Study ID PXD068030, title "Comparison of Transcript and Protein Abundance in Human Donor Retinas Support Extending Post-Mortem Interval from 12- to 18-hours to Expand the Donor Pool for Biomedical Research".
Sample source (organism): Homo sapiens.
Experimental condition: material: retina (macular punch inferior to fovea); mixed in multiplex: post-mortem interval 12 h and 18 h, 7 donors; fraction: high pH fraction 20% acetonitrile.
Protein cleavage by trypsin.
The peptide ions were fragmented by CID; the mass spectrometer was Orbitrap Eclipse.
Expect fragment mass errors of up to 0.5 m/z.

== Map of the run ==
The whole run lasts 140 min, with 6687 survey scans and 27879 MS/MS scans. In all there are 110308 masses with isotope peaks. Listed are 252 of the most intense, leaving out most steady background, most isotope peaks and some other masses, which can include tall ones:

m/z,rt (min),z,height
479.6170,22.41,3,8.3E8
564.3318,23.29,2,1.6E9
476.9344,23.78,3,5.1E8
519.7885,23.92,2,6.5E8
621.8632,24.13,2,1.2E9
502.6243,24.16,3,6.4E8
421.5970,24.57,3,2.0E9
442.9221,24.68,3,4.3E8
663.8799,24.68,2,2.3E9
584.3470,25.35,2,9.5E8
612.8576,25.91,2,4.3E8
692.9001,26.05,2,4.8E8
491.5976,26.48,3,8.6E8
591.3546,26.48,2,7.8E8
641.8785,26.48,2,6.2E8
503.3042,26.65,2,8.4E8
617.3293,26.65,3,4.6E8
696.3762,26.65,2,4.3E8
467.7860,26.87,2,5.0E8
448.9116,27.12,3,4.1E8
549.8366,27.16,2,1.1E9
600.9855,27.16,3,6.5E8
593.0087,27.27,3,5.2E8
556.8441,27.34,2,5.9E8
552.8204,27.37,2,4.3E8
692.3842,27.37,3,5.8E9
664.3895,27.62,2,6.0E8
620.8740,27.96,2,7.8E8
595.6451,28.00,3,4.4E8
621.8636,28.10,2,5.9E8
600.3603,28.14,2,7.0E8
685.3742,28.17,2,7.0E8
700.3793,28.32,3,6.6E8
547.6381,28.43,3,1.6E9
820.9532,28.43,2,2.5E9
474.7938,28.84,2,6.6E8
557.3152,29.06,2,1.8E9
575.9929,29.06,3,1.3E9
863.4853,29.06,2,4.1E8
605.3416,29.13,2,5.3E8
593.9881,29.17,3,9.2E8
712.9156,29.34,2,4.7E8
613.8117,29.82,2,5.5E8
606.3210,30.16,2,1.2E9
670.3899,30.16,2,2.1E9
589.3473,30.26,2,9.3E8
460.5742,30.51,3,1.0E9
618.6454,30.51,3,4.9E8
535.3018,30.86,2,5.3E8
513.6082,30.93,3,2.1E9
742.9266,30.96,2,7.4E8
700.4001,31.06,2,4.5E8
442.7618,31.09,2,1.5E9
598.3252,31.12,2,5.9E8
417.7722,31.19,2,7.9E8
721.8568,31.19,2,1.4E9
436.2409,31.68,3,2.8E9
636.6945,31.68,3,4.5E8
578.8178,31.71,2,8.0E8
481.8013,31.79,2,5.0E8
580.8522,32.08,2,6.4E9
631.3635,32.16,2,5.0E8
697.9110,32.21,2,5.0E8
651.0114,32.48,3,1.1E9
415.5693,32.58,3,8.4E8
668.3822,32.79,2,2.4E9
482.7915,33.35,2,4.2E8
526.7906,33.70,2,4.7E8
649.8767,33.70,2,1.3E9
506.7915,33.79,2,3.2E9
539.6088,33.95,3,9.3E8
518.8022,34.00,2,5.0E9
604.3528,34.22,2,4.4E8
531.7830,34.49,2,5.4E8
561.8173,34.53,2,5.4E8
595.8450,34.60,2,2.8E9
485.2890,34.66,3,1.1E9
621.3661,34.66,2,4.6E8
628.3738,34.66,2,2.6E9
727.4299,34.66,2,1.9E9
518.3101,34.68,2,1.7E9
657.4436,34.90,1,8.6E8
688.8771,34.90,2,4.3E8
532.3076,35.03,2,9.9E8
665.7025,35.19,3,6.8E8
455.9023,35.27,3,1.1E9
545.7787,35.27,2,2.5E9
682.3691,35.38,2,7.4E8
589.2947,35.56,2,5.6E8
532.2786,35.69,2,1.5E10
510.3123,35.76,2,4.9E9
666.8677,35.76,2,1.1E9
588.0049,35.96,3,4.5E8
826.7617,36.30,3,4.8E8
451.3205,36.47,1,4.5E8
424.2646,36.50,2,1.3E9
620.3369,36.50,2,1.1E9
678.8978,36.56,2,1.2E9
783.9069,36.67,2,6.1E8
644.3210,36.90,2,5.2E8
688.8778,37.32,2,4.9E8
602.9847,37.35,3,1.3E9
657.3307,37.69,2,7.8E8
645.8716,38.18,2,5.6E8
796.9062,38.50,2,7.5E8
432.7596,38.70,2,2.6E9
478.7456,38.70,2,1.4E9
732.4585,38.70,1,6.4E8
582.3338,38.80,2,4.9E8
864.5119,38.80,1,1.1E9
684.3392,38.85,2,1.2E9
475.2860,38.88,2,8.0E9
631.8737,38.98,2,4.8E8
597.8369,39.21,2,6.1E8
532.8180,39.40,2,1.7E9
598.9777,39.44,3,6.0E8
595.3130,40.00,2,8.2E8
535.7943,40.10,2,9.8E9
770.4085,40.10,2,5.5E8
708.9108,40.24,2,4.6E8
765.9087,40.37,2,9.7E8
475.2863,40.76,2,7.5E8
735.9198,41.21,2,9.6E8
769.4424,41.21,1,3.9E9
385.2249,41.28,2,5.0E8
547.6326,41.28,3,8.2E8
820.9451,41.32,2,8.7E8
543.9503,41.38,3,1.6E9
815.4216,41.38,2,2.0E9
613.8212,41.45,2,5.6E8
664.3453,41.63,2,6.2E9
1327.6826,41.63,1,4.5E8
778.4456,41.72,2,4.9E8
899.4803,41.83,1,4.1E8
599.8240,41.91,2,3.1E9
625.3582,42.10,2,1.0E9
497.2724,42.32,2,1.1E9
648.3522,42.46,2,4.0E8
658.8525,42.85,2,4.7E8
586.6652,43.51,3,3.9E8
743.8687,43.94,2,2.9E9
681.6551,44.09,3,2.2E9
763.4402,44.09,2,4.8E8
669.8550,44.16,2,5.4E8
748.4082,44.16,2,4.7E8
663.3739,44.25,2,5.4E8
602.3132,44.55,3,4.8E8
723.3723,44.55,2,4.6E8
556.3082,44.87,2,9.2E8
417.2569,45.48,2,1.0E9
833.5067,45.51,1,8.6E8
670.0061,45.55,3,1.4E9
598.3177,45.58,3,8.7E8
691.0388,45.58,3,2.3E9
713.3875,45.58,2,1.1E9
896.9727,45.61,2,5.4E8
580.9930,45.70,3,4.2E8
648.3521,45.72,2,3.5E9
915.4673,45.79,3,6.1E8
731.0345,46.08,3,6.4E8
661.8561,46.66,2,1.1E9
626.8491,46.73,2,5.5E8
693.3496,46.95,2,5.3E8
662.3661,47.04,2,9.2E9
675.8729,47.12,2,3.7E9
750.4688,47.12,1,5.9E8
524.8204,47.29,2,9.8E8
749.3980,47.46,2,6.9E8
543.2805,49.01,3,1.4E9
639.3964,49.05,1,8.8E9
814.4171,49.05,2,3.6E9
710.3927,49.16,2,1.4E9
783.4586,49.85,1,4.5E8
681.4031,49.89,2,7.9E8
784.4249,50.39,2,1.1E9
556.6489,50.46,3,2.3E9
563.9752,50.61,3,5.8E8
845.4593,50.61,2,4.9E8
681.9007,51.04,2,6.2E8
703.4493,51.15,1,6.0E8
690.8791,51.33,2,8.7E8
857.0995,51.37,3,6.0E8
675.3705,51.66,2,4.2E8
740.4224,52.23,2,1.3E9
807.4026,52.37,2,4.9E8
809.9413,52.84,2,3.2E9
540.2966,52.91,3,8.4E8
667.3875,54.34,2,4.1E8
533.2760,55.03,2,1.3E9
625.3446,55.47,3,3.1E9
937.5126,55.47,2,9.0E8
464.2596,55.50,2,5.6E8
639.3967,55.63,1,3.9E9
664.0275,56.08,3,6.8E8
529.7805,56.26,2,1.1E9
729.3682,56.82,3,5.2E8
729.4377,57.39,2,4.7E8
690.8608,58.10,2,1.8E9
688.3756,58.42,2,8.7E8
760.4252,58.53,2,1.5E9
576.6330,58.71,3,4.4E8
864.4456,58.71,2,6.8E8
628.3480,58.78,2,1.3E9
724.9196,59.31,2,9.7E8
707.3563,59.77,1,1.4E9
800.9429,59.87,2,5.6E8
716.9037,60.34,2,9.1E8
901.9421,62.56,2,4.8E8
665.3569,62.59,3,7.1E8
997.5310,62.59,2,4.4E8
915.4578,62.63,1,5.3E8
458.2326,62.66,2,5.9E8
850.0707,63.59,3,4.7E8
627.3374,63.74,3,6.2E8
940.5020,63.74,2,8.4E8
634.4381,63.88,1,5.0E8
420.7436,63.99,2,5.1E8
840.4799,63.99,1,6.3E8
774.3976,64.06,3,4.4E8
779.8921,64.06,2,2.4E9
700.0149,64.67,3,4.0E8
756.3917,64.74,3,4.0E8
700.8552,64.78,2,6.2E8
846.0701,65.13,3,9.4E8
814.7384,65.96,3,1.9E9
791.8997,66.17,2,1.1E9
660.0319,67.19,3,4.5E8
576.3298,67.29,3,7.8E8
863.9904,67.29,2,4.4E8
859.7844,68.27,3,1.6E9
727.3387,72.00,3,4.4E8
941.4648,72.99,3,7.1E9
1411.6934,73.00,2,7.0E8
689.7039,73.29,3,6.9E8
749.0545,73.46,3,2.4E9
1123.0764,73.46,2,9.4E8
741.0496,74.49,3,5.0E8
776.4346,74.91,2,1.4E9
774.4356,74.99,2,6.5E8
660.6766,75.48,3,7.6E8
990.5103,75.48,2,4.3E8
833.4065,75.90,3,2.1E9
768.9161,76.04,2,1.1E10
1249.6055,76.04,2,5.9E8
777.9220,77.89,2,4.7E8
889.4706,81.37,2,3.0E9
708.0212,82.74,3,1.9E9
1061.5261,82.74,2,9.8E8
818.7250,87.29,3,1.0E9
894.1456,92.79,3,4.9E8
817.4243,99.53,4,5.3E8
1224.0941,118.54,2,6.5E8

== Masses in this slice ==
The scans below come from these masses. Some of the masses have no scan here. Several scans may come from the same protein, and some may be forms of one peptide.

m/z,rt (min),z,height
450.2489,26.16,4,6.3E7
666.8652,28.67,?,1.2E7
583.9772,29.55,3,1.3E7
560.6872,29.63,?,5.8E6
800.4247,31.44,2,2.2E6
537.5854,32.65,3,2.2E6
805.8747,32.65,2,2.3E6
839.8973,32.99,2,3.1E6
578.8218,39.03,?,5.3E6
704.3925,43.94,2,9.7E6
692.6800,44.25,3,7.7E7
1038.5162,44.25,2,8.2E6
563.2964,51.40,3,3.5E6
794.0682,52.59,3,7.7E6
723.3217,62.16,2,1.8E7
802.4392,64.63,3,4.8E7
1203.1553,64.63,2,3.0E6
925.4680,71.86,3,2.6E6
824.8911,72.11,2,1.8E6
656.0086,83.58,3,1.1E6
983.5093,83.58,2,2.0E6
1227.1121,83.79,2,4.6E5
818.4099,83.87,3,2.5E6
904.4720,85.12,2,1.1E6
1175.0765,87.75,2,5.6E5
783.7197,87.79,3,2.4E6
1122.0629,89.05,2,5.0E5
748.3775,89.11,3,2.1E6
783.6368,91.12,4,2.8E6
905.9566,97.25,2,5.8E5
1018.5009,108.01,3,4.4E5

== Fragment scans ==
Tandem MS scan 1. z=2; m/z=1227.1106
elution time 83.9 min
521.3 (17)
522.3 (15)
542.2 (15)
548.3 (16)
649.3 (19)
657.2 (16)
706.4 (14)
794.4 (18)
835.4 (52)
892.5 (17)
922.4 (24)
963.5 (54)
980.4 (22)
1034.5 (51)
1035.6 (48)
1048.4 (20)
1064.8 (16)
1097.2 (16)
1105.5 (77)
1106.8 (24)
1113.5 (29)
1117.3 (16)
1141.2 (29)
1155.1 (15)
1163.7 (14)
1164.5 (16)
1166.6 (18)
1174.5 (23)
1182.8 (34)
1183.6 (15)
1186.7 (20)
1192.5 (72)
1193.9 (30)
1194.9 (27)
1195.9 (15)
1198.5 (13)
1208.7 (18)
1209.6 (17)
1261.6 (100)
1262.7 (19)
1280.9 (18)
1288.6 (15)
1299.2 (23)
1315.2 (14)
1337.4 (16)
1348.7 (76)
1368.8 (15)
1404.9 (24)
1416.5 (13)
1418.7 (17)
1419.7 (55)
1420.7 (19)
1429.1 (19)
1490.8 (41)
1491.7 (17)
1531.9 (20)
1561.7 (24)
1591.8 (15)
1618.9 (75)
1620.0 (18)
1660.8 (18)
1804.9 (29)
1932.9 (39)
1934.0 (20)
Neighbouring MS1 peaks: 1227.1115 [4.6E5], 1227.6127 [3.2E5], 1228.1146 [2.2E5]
Best match: (+304.21)-SEGAGEGAAASPELSALEEAFR [0.99]
Ions assigned: [(1261.6, "y11+"), (1105.5, "b10+"), (1348.7, "y12+"), (1618.9, "y16+"), (1192.5, "b11+"), (1419.7, "y13+"), (963.5, "b8+"), (835.4, "y7+ or b6+"), (1034.5, "b9+"), (1490.8, "y14+"), (1932.9, "y20+"), (1804.9, "y18+"), (1561.7, "y15+"), (922.4, "y8+"), (1174.5, "b11-H2O+"), (1934.0, "y20+ isotope"), (1531.9, "b14+"), (649.3, "b4+"), (1262.7, "y11+ isotope"), (1420.7, "y13+ isotope"), (1620.0, "y16+ isotope"), (1418.7, "b13+"), (892.5, "b7+"), (1491.7, "y14+ isotope"), (521.3, "b2+"), (1164.5, "y10+"), (706.4, "b5+")]

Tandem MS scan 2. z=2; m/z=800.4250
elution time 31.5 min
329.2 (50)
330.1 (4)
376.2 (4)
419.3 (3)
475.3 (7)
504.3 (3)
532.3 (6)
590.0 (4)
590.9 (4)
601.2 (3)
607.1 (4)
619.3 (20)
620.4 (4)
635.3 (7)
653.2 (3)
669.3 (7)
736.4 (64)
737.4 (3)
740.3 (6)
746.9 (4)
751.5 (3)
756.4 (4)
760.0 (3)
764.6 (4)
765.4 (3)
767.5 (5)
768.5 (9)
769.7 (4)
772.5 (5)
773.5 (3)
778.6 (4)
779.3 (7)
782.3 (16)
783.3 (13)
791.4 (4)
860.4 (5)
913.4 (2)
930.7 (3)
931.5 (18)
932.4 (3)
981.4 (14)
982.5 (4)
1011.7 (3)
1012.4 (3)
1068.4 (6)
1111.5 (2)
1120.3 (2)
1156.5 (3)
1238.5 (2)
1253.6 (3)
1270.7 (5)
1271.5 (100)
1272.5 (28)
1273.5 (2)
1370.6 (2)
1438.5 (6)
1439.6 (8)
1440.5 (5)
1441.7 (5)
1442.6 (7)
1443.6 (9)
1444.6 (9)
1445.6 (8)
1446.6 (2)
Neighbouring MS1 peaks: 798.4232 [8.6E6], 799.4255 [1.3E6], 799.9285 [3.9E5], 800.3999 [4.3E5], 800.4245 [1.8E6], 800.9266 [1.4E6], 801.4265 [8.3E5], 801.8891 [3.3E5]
Best match: (+304.21)-GGLSPGSAPQDPGR [0.99]
Ions assigned: [(1271.5, "b11+"), (329.2, "y3+"), (1272.5, "b11+ isotope"), (619.3, "b4+"), (931.5, "b8+"), (981.4, "y10+"), (669.3, "y6+"), (1068.4, "y11+"), (740.3, "y7+"), (532.3, "b3+"), (860.4, "b7+"), (791.4, "parent-H2O++"), (620.4, "b4+ isotope"), (982.5, "y10+ isotope"), (504.3, "a3+"), (773.5, "b6+"), (1253.6, "b11-H2O+"), (1156.5, "b10+"), (419.3, "b2+"), (932.4, "b8+ isotope"), (913.4, "b8-H2O+")]

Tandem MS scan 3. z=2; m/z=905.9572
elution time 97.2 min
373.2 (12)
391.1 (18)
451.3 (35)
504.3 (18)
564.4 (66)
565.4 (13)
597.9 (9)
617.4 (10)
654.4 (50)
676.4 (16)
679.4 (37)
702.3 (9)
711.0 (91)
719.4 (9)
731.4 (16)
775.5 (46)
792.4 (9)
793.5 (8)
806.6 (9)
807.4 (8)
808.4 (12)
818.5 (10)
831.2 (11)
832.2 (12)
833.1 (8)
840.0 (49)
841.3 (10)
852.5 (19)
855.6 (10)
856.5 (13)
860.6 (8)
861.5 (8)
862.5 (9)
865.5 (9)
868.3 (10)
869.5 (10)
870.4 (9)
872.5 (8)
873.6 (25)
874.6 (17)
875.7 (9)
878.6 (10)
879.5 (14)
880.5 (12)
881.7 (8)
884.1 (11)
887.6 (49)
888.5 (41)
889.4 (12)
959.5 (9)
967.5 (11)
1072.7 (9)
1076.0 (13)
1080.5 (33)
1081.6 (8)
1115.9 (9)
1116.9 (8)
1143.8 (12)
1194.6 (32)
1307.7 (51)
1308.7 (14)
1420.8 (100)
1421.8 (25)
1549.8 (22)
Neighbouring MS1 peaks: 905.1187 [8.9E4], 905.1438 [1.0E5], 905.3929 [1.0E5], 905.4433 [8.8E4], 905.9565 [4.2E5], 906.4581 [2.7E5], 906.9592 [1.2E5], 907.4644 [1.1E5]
Best match: (+304.21)-DFGDLDLNLIEEN [0.99]
Ions assigned: [(1420.8, "b10+"), (1307.7, "b9+"), (1080.5, "b7+"), (1194.6, "b8+"), (1421.8, "b10+ isotope"), (1549.8, "b11+"), (852.5, "b5+"), (504.3, "y4+"), (391.1, "y3+"), (731.4, "y6+"), (1308.7, "b9+ isotope"), (373.2, "y3-H2O+"), (967.5, "b6+"), (617.4, "y5+"), (959.5, "y8+"), (1072.7, "y9+"), (1081.6, "b7+ isotope")]

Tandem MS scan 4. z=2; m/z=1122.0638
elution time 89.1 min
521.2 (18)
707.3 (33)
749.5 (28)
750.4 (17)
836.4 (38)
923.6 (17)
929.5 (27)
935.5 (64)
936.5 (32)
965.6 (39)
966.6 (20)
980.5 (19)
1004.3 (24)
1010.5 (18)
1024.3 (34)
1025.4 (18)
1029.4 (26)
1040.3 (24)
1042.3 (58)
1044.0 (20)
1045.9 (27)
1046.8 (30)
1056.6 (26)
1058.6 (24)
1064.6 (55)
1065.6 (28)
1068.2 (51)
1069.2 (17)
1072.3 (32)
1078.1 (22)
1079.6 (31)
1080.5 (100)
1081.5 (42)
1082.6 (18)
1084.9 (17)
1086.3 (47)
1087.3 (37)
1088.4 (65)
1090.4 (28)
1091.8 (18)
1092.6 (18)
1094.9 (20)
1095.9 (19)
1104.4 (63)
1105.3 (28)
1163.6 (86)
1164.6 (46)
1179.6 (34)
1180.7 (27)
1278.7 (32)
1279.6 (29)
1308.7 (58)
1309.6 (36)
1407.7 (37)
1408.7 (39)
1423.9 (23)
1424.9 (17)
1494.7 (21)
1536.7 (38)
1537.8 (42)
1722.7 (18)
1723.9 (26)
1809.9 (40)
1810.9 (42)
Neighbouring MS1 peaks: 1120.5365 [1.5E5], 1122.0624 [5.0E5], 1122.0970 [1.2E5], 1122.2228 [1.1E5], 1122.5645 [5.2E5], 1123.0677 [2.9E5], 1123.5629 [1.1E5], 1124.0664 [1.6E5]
Best match: (+304.21)-ESSVEEDVEWYQALVR [0.99]
Ions assigned: [(1080.5, "b7+"), (1163.6, "y9+"), (935.5, "y7+"), (1308.7, "b9+"), (1064.6, "y8+"), (1164.6, "y9+ isotope"), (1537.8, "y12+ isotope"), (1081.5, "b7+ isotope"), (1810.9, "y15+ isotope"), (1809.9, "y15+"), (1408.7, "y11+ isotope"), (965.6, "b6+"), (836.4, "b5+"), (1536.7, "y12+"), (1407.7, "y11+"), (1309.6, "b9+ isotope"), (1179.6, "b8+"), (707.3, "b4+"), (1278.7, "y10+"), (936.5, "y7+ isotope"), (1279.6, "y10+ isotope"), (1065.6, "y8+ isotope"), (749.5, "y6+"), (1180.7, "b8+ isotope"), (1494.7, "b10+"), (966.6, "b6+ isotope"), (521.2, "b2+"), (1722.7, "y14+"), (750.4, "y6+ isotope")]

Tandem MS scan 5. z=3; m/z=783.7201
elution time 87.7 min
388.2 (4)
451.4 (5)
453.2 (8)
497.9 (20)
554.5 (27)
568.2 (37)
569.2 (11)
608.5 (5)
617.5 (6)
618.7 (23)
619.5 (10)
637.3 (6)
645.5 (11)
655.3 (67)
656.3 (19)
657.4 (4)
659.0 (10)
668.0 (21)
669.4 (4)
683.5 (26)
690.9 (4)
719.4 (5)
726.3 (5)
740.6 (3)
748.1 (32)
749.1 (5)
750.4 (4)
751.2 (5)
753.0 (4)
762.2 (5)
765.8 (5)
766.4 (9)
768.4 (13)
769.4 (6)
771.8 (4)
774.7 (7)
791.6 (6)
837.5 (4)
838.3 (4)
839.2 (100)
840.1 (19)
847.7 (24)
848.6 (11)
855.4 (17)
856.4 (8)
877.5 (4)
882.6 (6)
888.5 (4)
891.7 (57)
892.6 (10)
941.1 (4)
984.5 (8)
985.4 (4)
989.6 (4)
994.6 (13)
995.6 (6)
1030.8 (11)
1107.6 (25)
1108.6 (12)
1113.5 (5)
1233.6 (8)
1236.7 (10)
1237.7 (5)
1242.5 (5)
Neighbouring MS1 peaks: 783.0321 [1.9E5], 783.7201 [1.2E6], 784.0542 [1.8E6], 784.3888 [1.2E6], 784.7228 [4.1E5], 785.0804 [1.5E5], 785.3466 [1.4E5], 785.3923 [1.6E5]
Best match: (+304.21)-EALTQFIEEESLSDYDR [0.99]
Ions assigned: [(839.2, "b12-H2O++"), (655.3, "y5+"), (891.7, "b13++"), (568.2, "y4+"), (748.1, "b10++"), (554.5, "b7++"), (683.5, "b9++"), (1107.6, "b7+"), (497.9, "b6++"), (656.3, "y5+ isotope"), (855.4, "y7+"), (994.6, "b6+"), (768.4, "y6+"), (1108.6, "b7+ isotope"), (569.2, "y4+ isotope"), (1030.8, "b15++"), (1236.7, "b8+"), (984.5, "y8+"), (856.4, "y7+ isotope"), (453.2, "y3+"), (791.6, "b11++"), (882.6, "b13-H2O++"), (769.4, "y6+ isotope"), (637.3, "y5-H2O+"), (995.6, "b6+ isotope"), (1237.7, "b8+ isotope"), (1242.5, "y10+"), (1113.5, "y9+"), (719.4, "b4+"), (837.5, "y7-H2O+"), (985.4, "y8+ isotope"), (750.4, "y6-H2O+")]

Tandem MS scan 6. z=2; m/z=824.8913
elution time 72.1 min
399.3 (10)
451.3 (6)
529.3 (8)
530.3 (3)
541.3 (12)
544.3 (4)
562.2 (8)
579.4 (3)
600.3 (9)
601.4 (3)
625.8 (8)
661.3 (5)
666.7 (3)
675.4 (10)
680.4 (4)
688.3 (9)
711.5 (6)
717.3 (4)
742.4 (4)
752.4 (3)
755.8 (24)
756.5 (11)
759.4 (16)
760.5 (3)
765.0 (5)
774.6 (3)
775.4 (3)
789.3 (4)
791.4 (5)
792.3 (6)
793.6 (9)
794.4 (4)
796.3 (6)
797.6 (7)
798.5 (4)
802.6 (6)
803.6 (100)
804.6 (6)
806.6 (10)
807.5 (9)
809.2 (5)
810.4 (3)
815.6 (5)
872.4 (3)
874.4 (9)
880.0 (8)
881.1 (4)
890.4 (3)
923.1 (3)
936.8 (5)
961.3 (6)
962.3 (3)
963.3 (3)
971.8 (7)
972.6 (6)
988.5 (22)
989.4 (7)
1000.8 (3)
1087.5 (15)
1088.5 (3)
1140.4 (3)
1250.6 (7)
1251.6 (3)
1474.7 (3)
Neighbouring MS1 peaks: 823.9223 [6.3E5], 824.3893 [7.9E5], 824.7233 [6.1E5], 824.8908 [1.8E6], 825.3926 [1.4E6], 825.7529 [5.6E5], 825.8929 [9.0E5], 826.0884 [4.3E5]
Best match: not identified

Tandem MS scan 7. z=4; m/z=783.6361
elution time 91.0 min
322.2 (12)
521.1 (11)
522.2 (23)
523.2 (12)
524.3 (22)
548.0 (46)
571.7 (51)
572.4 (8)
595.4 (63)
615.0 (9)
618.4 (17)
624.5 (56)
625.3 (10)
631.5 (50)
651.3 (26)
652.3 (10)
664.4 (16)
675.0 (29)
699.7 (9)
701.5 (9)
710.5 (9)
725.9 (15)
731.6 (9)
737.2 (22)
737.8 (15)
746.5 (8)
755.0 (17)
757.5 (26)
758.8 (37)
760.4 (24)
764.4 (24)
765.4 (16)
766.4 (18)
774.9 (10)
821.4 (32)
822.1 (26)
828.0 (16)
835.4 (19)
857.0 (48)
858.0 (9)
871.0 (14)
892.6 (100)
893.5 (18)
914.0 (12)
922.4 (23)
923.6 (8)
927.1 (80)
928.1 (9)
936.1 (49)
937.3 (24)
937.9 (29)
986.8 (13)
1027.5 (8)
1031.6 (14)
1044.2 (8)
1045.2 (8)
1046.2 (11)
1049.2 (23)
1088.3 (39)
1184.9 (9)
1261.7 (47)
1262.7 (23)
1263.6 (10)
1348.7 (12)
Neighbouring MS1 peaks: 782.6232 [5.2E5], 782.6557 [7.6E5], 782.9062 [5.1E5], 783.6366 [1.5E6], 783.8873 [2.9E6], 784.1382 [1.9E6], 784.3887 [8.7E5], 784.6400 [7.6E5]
Compared with scan 1, this peptide measures about 678.31 Da heavier. Shared peaks include that scan's y8+, y11+ and y12+.
Best match: (+304.21)-RLSLES(+79.97)EGAGEGAAASPELSALEEAFR [0.75]; or (+304.21)-RLS(+79.97)LESEGAGEGAAASPELSALEEAFR [0.25]
Too few site-determining ions to place the modification firmly.
Ions assigned, assuming the first: [(892.6, "b15++"), (927.1, "b16-H2O++"), (631.5, "y11++"), (936.1, "b16++"), (857.0, "b14++"), (1261.7, "y11+"), (758.8, "parent-H3PO4++++"), (821.4, "b13++"), (675.0, "y12++"), (651.3, "y5+"), (757.5, "b4-NH3+ or b11++"), (764.4, "y6+"), (922.4, "y8+"), (522.2, "y4+"), (1262.7, "y11+ isotope"), (1049.2, "b18++"), (835.4, "y7+"), (664.4, "b9++"), (1031.6, "y21++"), (1348.7, "y12+"), (322.2, "y2+"), (652.3, "y5+ isotope"), (701.5, "y13-H2O++"), (1184.9, "b21++"), (710.5, "y13++"), (923.6, "y8+ isotope")]

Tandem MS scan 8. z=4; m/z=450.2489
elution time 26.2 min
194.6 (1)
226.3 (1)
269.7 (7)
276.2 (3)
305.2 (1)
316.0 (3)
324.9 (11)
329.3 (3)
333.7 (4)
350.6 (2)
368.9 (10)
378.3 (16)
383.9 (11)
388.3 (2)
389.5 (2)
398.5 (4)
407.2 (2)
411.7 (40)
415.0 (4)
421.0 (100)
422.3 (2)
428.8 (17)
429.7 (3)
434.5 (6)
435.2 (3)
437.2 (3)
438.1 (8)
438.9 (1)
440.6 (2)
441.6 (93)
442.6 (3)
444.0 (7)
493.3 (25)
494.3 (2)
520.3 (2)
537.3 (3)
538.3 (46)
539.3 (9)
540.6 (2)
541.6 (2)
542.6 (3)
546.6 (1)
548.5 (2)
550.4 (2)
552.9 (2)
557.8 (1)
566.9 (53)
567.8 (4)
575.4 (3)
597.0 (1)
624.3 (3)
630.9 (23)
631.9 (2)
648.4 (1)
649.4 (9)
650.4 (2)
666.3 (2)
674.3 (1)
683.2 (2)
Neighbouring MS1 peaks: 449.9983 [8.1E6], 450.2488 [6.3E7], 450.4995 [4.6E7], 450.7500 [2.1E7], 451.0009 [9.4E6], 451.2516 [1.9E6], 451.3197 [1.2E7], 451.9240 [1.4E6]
Best match: (+304.21)-EREHEFQSK(+304.21) [0.98]
Ions assigned: [(421.0, "b7+++"), (566.9, "b6++"), (538.3, "y2+"), (493.3, "b5++"), (630.9, "b7++"), (428.8, "b4++"), (378.3, "b6+++"), (539.3, "y2+ isotope"), (649.4, "y3-NH3+"), (666.3, "y3+"), (650.4, "y3-NH3+ isotope")]

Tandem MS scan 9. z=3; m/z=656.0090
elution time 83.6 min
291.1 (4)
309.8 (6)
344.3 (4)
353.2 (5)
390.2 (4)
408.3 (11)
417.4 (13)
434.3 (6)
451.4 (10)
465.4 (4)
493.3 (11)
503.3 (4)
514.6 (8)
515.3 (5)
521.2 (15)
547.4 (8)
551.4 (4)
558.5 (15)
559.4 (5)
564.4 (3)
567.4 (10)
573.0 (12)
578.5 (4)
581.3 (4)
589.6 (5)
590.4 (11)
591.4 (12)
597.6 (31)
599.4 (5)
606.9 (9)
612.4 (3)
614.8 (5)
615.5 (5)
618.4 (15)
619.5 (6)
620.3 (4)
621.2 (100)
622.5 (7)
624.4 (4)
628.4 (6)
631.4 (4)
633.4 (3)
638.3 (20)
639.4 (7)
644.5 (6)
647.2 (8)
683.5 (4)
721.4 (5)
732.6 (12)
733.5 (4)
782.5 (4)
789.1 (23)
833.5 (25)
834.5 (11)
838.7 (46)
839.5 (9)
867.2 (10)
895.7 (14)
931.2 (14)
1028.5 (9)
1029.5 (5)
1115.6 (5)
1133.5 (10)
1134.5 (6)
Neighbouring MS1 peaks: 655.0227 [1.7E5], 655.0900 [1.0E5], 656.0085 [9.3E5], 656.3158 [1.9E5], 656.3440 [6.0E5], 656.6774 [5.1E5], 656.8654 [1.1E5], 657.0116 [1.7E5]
Best match: (+304.21)-ELASQPDVDGFLVGGAS [0.90]
Ions assigned: [(621.2, "b9-H2O++"), (838.7, "b13++"), (833.5, "b5+"), (789.1, "b12++"), (618.4, "b3+"), (931.2, "b16++"), (895.7, "b15++"), (417.4, "b5++"), (573.0, "b8++"), (732.6, "b11++"), (834.5, "b5+ isotope"), (590.4, "a3+"), (1133.5, "y12+"), (867.2, "b14++"), (1028.5, "b7-NH3+"), (547.4, "b2+"), (1134.5, "y12+ isotope"), (434.3, "b1+"), (619.5, "b3+ isotope"), (1029.5, "b7-NH3+ isotope"), (503.3, "y6+"), (291.1, "y4+"), (390.2, "y5+")]

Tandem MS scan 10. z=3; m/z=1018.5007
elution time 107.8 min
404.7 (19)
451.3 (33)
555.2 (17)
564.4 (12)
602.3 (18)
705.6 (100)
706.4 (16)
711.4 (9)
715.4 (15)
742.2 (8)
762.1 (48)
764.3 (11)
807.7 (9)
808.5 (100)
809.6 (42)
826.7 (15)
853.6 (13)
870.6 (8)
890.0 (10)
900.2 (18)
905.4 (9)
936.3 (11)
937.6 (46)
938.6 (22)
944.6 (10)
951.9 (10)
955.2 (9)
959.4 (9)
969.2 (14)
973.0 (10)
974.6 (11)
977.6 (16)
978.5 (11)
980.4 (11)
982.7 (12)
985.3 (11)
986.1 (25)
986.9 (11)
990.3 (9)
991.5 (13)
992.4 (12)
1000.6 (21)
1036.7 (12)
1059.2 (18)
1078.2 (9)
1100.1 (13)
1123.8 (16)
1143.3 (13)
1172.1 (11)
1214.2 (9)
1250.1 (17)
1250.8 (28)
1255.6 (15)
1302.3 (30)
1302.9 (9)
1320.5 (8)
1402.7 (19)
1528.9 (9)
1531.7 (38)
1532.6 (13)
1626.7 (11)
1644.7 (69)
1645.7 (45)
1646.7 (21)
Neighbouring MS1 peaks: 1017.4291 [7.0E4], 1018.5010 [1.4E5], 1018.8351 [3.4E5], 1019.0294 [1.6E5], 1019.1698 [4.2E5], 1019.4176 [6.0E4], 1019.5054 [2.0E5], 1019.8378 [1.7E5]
Best match: SQEPLPDDDEEFELPEFVEPFLK(+304.21) [0.99]
Ions assigned: [(808.5, "y4+"), (705.6, "y9++"), (1644.7, "b14+"), (762.1, "y10++"), (937.6, "y5+"), (1645.7, "b14+ isotope"), (809.6, "y4+ isotope"), (1531.7, "b13+"), (451.3, "y1+"), (1302.3, "b22++"), (938.6, "y5+ isotope"), (1000.6, "b17-H2O++"), (1402.7, "b12+"), (900.2, "y12++"), (1059.2, "b18++"), (1250.1, "y18++"), (555.2, "b5+"), (1123.8, "b19++"), (826.7, "y11++"), (1255.6, "b11+"), (1532.6, "b13+ isotope"), (564.4, "y2+"), (1036.7, "y6+"), (980.4, "b9-NH3+"), (1626.7, "b14-H2O+"), (1172.1, "b20++"), (711.4, "y3+")]

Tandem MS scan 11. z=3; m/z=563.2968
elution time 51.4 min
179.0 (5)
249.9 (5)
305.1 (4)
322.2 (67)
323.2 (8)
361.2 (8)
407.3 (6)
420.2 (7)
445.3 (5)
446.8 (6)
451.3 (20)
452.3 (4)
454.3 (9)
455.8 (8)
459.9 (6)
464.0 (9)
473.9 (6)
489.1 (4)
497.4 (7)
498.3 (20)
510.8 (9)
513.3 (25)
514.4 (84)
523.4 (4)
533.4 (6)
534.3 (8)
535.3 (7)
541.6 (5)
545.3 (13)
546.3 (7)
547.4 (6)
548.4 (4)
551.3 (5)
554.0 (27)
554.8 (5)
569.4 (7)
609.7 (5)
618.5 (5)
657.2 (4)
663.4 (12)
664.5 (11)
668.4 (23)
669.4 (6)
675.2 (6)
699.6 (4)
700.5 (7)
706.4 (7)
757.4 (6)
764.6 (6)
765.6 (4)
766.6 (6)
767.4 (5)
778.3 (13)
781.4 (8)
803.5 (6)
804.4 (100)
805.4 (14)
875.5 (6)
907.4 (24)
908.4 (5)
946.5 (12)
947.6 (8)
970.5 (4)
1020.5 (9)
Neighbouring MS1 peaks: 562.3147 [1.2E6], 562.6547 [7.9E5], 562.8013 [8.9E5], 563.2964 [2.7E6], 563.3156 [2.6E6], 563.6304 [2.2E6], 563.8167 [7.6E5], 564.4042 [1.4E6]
Best match: (+304.21)-AGTEDELVAHWR [0.99]
Ions assigned: [(513.3, "y8++"), (907.4, "b6+"), (668.4, "y5+"), (498.3, "y3+"), (778.3, "b5+"), (663.4, "b4+"), (510.8, "b7++"), (454.3, "b6++"), (1020.5, "b7+"), (781.4, "y6+"), (361.2, "y2+"), (534.3, "b3+"), (455.8, "y7++"), (569.4, "y4+"), (757.4, "b11++"), (669.4, "y5+ isotope"), (908.4, "b6+ isotope")]

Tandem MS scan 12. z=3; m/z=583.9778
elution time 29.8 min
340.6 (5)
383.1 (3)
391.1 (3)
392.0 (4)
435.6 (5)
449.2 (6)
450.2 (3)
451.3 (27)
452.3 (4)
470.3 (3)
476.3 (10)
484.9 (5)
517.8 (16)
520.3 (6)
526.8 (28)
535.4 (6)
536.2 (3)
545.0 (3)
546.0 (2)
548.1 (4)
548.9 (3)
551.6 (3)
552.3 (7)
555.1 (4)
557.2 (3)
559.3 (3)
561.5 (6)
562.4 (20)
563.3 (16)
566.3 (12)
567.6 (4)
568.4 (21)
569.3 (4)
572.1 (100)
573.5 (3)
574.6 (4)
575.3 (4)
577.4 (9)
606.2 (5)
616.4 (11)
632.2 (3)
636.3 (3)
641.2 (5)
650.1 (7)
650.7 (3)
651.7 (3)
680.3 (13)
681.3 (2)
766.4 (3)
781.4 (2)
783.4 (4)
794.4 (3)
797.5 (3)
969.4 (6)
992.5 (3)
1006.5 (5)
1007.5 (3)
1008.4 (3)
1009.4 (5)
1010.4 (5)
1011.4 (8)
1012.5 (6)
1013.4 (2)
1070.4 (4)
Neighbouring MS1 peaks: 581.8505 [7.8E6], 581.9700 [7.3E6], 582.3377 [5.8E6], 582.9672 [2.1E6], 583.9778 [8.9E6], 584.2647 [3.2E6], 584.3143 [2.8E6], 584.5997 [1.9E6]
Best match: (+304.21)-DVM(+15.99)DSTTTQK(+304.21) [0.95]
Ions assigned: [(526.8, "b7-H2O++"), (451.3, "y1+"), (562.4, "y2-NH3+"), (680.3, "y3+"), (616.4, "y8++"), (476.3, "b6-H2O++ or y6-H2O++"), (577.4, "b8-H2O++"), (452.3, "y1+ isotope"), (1070.4, "b7+"), (681.3, "y3+ isotope")]

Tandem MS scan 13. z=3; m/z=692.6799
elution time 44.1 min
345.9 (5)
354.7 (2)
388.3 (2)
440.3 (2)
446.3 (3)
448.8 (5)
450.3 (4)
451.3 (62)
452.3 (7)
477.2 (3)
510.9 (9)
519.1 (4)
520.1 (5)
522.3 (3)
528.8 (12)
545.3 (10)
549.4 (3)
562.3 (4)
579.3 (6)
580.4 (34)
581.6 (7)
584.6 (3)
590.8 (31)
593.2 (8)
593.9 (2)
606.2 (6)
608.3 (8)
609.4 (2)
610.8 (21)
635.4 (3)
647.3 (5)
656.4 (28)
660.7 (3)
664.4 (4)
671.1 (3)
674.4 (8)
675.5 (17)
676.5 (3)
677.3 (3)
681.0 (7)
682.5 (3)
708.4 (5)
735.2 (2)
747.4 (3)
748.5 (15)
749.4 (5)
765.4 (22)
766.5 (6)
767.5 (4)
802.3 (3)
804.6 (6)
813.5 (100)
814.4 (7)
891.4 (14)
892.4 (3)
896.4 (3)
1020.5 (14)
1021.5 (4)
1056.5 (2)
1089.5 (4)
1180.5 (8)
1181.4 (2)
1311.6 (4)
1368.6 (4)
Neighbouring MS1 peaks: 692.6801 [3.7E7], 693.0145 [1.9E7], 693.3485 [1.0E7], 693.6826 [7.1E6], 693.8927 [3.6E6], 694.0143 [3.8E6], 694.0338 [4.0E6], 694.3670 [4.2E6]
Best match: (+304.21)-STDSPVEC(+57.02)MGQEK(+304.21) [0.99]
Ions assigned: [(813.5, "b12++"), (451.3, "y1+"), (580.4, "y2+"), (590.8, "b8++"), (656.4, "b9++"), (765.4, "y4+"), (748.5, "b11++ or y4-NH3+"), (1020.5, "b7+"), (891.4, "b6+"), (528.8, "y6++"), (510.9, "b7++"), (608.3, "b3+"), (1180.5, "b8+"), (593.2, "y7++"), (452.3, "y1+ isotope"), (766.5, "y4+ isotope"), (708.4, "y3+"), (448.8, "y5++"), (647.3, "b9-H2O++"), (1021.5, "b7+ isotope"), (1311.6, "b9+"), (1368.6, "b10+"), (562.3, "y2-H2O+"), (446.3, "b6++"), (892.4, "b6+ isotope"), (677.3, "b4-H2O+"), (896.4, "y5+"), (747.4, "y4-H2O+"), (1181.4, "b8+ isotope"), (1056.5, "y6+"), (609.4, "b3+ isotope"), (354.7, "y3++")]

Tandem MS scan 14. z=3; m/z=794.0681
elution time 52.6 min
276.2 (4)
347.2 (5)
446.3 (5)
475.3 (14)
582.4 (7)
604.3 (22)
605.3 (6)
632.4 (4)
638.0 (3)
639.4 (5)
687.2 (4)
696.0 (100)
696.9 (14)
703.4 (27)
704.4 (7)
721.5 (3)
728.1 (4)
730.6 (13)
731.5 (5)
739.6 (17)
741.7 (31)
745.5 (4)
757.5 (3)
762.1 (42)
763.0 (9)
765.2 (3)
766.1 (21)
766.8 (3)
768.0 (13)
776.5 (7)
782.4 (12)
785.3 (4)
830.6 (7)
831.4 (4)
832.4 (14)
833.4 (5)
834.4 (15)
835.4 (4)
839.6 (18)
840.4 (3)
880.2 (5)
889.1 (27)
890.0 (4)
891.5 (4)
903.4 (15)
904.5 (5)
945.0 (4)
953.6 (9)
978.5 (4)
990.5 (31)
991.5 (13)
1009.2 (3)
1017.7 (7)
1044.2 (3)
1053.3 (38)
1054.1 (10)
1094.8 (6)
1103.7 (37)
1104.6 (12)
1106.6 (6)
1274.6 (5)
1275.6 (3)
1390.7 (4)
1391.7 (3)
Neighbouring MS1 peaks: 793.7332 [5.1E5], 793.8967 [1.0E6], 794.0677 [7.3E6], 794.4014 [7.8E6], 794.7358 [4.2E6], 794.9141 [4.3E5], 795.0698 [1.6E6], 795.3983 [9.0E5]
Best match: (+304.21)-QQAAMGSQGNLSAEVEQATR [0.99]
Ions assigned: [(696.0, "b11++"), (1053.3, "b18++"), (1103.7, "b19++"), (990.5, "y9+"), (889.1, "b15++"), (703.4, "y6+ or b4+"), (604.3, "y5+"), (766.1, "b13-H2O++"), (839.6, "y16++ or b14++"), (739.6, "b12++"), (834.4, "b5+"), (903.4, "y8+"), (832.4, "y7+"), (475.3, "y4+"), (730.6, "b12-H2O++"), (991.5, "y9+ isotope"), (953.6, "b16++"), (1017.7, "b17++"), (1106.6, "b8+"), (605.3, "y5+ isotope"), (904.5, "y8+ isotope"), (833.4, "y7+ isotope"), (639.4, "b10++"), (347.2, "y3+"), (1274.6, "y12+"), (978.5, "b7+"), (632.4, "b3+"), (835.4, "b5+ isotope"), (891.5, "b6+"), (276.2, "y2+"), (1390.7, "b11+"), (745.5, "y14++"), (638.0, "y12++"), (1044.2, "b18-H2O++"), (1275.6, "y12+ isotope"), (1391.7, "b11+ isotope")]

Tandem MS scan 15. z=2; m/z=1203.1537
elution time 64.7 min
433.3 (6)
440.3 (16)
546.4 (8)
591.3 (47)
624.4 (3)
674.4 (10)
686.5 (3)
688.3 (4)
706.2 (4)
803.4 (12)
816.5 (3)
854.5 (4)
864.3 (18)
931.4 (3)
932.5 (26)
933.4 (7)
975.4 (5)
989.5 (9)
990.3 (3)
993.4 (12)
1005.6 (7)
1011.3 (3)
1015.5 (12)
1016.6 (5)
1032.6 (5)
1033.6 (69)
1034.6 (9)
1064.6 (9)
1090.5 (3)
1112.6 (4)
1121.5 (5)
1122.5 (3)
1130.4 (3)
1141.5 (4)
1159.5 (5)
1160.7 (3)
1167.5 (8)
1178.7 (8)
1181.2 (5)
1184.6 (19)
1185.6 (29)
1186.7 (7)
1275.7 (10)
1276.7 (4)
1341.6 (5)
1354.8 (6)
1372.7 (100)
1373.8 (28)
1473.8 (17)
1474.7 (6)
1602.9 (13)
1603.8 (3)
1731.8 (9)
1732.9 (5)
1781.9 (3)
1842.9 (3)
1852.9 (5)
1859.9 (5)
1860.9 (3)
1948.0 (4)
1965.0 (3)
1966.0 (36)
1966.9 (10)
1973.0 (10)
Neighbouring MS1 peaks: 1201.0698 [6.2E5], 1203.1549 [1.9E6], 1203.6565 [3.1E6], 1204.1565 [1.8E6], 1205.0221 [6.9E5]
Best match: (+304.21)-QLQEETPPGGPLTEALPPAR [0.99]
Ions assigned: [(1372.7, "y14+"), (1033.6, "b6+"), (1966.0, "b16+"), (1373.8, "y14+ isotope"), (932.5, "b5+"), (1473.8, "y15+"), (440.3, "y4+"), (1602.9, "y16+"), (803.4, "b4+"), (1015.5, "b6-H2O+"), (674.4, "b3+"), (1966.9, "b16+ isotope"), (1275.7, "y13+"), (1973.0, "y19+"), (1064.6, "y10+"), (1731.8, "y17+"), (1034.6, "b6+ isotope"), (546.4, "b2+"), (1178.7, "y12+"), (1005.6, "a6+"), (933.4, "b5+ isotope"), (1354.8, "y14-H2O+"), (433.3, "b1+"), (1474.7, "y15+ isotope"), (1859.9, "y18+"), (1732.9, "y17+ isotope"), (1121.5, "y11+"), (1341.6, "b10+"), (1852.9, "b15+"), (1276.7, "y13+ isotope"), (1112.6, "b7-H2O+"), (854.5, "y8+"), (1948.0, "b16-H2O+"), (1860.9, "y18+ isotope"), (624.4, "y6+"), (1842.9, "y18-NH3+"), (1781.9, "b14+"), (1603.8, "y16+ isotope"), (1122.5, "y11+ isotope")]

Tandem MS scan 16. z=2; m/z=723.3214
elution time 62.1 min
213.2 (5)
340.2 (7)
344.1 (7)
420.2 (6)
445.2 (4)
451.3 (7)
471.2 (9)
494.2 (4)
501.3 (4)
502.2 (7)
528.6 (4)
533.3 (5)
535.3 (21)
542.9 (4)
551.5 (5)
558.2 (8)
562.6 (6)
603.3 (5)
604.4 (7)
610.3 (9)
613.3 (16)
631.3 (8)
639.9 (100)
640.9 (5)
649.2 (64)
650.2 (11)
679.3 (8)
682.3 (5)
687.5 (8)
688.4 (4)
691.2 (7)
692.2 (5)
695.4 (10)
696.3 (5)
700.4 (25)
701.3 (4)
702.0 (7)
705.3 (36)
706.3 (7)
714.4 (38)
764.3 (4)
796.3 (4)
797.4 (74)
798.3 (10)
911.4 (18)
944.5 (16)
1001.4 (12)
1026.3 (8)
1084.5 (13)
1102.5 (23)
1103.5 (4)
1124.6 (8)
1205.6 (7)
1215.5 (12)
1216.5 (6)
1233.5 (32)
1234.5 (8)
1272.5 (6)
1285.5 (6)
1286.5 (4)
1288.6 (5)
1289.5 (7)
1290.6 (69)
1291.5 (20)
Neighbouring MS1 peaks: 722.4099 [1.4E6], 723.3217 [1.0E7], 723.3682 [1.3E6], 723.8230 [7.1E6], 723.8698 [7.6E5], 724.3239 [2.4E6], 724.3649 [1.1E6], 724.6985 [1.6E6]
Best match: (+304.21)-DDFDFGTMGH [0.99]
Ions assigned: [(797.4, "b4+"), (1290.6, "b9+"), (649.2, "y6+"), (714.4, "parent-H2O++"), (1233.5, "b8+"), (1102.5, "b7+"), (535.3, "b2+"), (1291.5, "b9+ isotope"), (911.4, "y8+"), (944.5, "b5+"), (1084.5, "b7-H2O+"), (1001.4, "b6+"), (1215.5, "b8-H2O+"), (650.2, "y6+ isotope"), (798.3, "b4+ isotope"), (1234.5, "b8+ isotope"), (1026.3, "y9+"), (631.3, "y6-H2O+"), (502.2, "y5+"), (1205.6, "a8+"), (344.1, "y3+"), (420.2, "b1+"), (1216.5, "b8-H2O+ isotope"), (1272.5, "b9-H2O+"), (682.3, "b3+"), (213.2, "y2+"), (1103.5, "b7+ isotope"), (445.2, "y4+"), (764.3, "y7+")]

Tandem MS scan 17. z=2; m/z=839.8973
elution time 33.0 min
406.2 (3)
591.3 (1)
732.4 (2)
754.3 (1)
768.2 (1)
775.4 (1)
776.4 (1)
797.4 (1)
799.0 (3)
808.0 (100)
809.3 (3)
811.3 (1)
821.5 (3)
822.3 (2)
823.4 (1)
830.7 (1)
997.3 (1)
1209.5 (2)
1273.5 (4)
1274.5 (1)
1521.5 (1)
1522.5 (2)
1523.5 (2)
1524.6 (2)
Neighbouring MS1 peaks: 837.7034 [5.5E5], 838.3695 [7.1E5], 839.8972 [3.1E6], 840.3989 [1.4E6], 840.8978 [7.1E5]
Best match: (+304.21)-TGQYSGM(+15.99)LDC(+57.02)AR [0.90]
Ions assigned: [(754.3, "b4+"), (591.3, "b3+")]

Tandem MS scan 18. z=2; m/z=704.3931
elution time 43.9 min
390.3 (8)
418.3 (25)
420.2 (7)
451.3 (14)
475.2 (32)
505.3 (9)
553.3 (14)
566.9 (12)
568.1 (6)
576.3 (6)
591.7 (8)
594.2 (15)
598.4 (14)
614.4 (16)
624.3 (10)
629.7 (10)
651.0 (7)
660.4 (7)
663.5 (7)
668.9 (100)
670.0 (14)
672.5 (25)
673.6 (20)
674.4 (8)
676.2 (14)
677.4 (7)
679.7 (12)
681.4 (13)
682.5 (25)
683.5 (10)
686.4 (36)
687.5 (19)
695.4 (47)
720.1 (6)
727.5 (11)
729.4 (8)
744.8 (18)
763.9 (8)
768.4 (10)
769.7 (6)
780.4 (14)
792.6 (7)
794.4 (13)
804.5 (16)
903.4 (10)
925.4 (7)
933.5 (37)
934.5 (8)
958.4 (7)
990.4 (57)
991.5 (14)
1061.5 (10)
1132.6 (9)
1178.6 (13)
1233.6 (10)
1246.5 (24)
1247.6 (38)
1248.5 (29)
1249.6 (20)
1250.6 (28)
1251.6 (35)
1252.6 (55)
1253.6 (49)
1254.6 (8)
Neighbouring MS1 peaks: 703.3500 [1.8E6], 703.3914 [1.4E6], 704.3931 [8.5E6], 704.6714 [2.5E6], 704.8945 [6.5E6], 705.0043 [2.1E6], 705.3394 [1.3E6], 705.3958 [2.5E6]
Against scan 14, this peptide measures about 972.41 Da lighter. Recurring here: that scan's y4+, y8+ and y9+. Shifted by that mass: that scan's b11+ to 418.3 (b1+ here).
Best match: (+304.21)-LSAEVEQATR [0.99]
Ions assigned: [(990.4, "y9+"), (695.4, "parent-H2O++"), (933.5, "b6+"), (475.2, "y4+"), (418.3, "b1+"), (804.5, "b5+"), (991.5, "y9+ isotope"), (1061.5, "b7+"), (903.4, "y8+"), (1233.6, "b9+"), (505.3, "b2+"), (1132.6, "b8+"), (934.5, "b6+ isotope"), (390.3, "a1+"), (576.3, "b3+")]

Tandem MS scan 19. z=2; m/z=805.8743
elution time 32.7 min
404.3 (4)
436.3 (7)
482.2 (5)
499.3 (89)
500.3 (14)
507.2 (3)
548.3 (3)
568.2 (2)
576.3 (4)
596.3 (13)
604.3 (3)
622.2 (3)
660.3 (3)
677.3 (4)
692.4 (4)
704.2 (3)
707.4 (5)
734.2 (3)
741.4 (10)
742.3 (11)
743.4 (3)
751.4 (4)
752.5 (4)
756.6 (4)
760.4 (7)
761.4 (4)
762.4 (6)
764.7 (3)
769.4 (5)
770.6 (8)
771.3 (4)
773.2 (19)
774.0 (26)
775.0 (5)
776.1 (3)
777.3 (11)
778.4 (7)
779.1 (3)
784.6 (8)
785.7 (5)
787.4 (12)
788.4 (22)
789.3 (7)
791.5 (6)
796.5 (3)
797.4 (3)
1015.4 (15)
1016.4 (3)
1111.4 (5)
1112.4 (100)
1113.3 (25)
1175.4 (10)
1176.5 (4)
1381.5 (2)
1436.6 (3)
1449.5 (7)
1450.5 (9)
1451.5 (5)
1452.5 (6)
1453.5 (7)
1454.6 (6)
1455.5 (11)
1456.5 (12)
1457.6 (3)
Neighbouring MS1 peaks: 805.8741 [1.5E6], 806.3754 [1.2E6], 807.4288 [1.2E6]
Best match: (+304.21)-MC(+57.02)PGC(+57.02)SDPVQR [0.90]
Ions assigned: [(1112.4, "b7+"), (499.3, "y4+"), (1113.3, "b7+ isotope"), (1015.4, "y9+"), (500.3, "y4+ isotope"), (596.3, "b2+"), (1175.4, "y10+"), (436.3, "b1+"), (482.2, "y4-NH3+"), (1176.5, "y10+ isotope"), (1016.4, "y9+ isotope"), (1436.6, "b10+"), (568.2, "a2+")]

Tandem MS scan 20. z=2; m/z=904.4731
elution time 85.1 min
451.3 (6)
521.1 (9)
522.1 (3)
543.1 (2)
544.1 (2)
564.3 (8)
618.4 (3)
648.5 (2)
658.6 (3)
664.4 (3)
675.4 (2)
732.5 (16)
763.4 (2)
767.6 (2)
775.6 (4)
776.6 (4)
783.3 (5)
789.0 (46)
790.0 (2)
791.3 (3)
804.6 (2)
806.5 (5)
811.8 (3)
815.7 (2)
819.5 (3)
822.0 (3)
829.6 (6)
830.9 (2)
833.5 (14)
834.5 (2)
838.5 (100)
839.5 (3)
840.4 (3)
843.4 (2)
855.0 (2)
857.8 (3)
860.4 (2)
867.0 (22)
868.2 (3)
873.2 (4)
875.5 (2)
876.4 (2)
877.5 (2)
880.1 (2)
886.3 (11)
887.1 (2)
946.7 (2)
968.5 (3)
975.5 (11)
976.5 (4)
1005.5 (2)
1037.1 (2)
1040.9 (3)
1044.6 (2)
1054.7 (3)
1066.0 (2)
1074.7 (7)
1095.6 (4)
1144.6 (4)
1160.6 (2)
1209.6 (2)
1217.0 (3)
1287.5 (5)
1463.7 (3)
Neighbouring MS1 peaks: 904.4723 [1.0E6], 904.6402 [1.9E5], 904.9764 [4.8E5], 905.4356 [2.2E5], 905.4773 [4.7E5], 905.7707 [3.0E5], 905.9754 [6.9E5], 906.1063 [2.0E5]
Relative to scan 9, the neutral mass is about 158.07 Da lighter. The peaks in common include that scan's b3+ and b5+. Shifted by that mass: that scan's y12+ to 975.5 (y10+ here).
Best match: (+304.21)-ELASQPDVDGFLVGG [0.90]
Ions assigned: [(833.5, "b5+"), (975.5, "y10+"), (1144.6, "b8+"), (976.5, "y10+ isotope"), (1463.7, "b11+"), (618.4, "b3+"), (664.4, "y7+"), (834.5, "b5+ isotope"), (763.4, "y8+"), (860.4, "y9-H2O+")]

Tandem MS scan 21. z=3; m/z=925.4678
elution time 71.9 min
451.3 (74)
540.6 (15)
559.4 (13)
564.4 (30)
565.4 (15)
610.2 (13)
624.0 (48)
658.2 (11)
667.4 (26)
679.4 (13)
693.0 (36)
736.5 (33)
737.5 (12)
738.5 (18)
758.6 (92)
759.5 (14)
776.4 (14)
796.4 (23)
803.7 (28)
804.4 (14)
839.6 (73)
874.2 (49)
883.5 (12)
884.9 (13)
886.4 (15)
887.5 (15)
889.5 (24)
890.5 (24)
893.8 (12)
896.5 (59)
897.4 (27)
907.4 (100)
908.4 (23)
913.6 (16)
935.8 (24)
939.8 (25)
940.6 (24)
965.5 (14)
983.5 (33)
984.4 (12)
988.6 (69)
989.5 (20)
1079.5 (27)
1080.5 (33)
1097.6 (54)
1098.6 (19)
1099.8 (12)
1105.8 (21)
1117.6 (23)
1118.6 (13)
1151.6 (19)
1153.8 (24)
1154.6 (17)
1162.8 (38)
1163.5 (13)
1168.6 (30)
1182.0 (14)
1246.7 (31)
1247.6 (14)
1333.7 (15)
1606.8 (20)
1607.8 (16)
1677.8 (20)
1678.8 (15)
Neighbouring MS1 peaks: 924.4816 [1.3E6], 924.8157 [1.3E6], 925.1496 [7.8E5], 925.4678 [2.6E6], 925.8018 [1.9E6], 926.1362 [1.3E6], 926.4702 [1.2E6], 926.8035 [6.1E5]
Best match: (+304.21)-EVNELVEESC(+57.02)IANSC(+57.02)GDLK(+304.21) [0.99]
Ions assigned: [(451.3, "y1+"), (839.6, "b12++"), (988.6, "b6+"), (896.5, "y5+"), (1097.6, "y7+"), (624.0, "b8++"), (1162.8, "b18++"), (983.5, "y6+"), (1080.5, "y7-NH3+"), (736.5, "y4+"), (1246.7, "b8+"), (564.4, "y2+"), (1168.6, "y8+"), (1079.5, "y7-H2O+"), (897.4, "y5+ isotope"), (667.4, "b9++"), (889.5, "b5+"), (1153.8, "b18-H2O++"), (1117.6, "b7+"), (1606.8, "b11+"), (989.5, "b6+ isotope"), (1677.8, "b12+"), (1151.6, "y8-NH3+"), (1098.6, "y7+ isotope"), (738.5, "b10-H2O++"), (1607.8, "b11+ isotope"), (887.5, "b13-H2O++"), (1333.7, "b9+"), (1678.8, "b12+ isotope"), (565.4, "y2+ isotope"), (776.4, "b4+"), (965.5, "y6-H2O+"), (1247.6, "b8+ isotope"), (804.4, "b11++"), (1118.6, "b7+ isotope"), (559.4, "b7++"), (679.4, "y3+"), (884.9, "y13-H2O++"), (984.4, "y6+ isotope"), (737.5, "y4+ isotope"), (893.8, "y13++")]

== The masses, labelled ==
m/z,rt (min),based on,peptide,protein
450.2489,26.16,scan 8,(+304.21)-EREHEFQSK(+304.21),ATP6V1G2
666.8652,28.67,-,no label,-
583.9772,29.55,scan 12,(+304.21)-DVM(+15.99)DSTTTQK(+304.21),PRPF8
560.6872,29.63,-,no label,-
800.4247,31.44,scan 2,(+304.21)-GGLSPGSAPQDPGR,GPR179
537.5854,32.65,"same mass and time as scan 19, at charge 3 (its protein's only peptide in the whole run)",(+304.21)-MC(+57.02)PGC(+57.02)SDPVQR,CBLL1 (rests on one peptide)
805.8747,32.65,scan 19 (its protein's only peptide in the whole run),(+304.21)-MC(+57.02)PGC(+57.02)SDPVQR,CBLL1 (rests on one peptide)
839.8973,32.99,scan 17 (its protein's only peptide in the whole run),(+304.21)-TGQYSGM(+15.99)LDC(+57.02)AR,SLC25A25 (rests on one peptide)
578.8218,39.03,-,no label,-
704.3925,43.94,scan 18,(+304.21)-LSAEVEQATR,ATP6V1G2
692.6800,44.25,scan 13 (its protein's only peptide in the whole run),(+304.21)-STDSPVEC(+57.02)MGQEK(+304.21),F3 (rests on one peptide)
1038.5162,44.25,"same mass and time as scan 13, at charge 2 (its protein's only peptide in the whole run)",(+304.21)-STDSPVEC(+57.02)MGQEK(+304.21),F3 (rests on one peptide)
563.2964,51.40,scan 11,(+304.21)-AGTEDELVAHWR,SYNE3
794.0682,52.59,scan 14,(+304.21)-QQAAMGSQGNLSAEVEQATR,ATP6V1G2
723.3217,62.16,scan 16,(+304.21)-DDFDFGTMGH,NNT
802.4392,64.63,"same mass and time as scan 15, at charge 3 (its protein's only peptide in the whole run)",(+304.21)-QLQEETPPGGPLTEALPPAR,NDUFB9 (rests on one peptide)
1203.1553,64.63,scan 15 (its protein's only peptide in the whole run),(+304.21)-QLQEETPPGGPLTEALPPAR,NDUFB9 (rests on one peptide)
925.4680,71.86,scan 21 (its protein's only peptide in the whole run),(+304.21)-EVNELVEESC(+57.02)IANSC(+57.02)GDLK(+304.21),IFT88 (rests on one peptide)
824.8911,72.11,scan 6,no label,-
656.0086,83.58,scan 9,(+304.21)-ELASQPDVDGFLVGGAS,TPI1
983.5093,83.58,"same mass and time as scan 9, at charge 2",(+304.21)-ELASQPDVDGFLVGGAS,TPI1
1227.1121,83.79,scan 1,(+304.21)-SEGAGEGAAASPELSALEEAFR,TPPP
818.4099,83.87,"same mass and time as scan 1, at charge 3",(+304.21)-SEGAGEGAAASPELSALEEAFR,TPPP
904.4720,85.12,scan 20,(+304.21)-ELASQPDVDGFLVGG,TPI1
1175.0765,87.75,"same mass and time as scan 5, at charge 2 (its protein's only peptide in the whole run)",(+304.21)-EALTQFIEEESLSDYDR,FERRY3 (rests on one peptide)
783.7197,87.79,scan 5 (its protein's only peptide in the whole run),(+304.21)-EALTQFIEEESLSDYDR,FERRY3 (rests on one peptide)
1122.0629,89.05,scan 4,(+304.21)-ESSVEEDVEWYQALVR,GPR179
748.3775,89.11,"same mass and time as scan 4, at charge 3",(+304.21)-ESSVEEDVEWYQALVR,GPR179
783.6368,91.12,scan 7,(+304.21)-RLSLES(+79.97)EGAGEGAAASPELSALEEAFR (site uncertain),TPPP
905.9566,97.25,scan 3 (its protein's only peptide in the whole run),(+304.21)-DFGDLDLNLIEEN,FAM53C (rests on one peptide)
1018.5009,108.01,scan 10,SQEPLPDDDEEFELPEFVEPFLK(+304.21),PRPF8

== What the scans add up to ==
- Scans 1 and 7: 2 peptides of Tubulin polymerization-promoting protein (TPPP, O94811). These scans cover residues 30-56 of its 219 residues.
- Scans 2 and 4: 2 peptides of Probable G-protein coupled receptor 179 (GPR179, Q6PRD1). These scans cover residues 120-135 and 1329-1342 of its 2367 residues.
- Scans 8, 14 and 18: 3 peptides of V-type proton ATPase subunit G 2 (ATP6V1G2, O95670). These scans cover residues 50-78 of its 118 residues.
- Scans 9 and 20: 2 peptides of Triosephosphate isomerase (TPI1, P60174). These scans cover residues 220-236 of its 249 residues.
- Scans 10 and 12: 2 peptides of Pre-mRNA-processing-splicing factor 8 (PRPF8, Q6P2Q9). These scans cover residues 367-389 and 1650-1659 of its 2335 residues.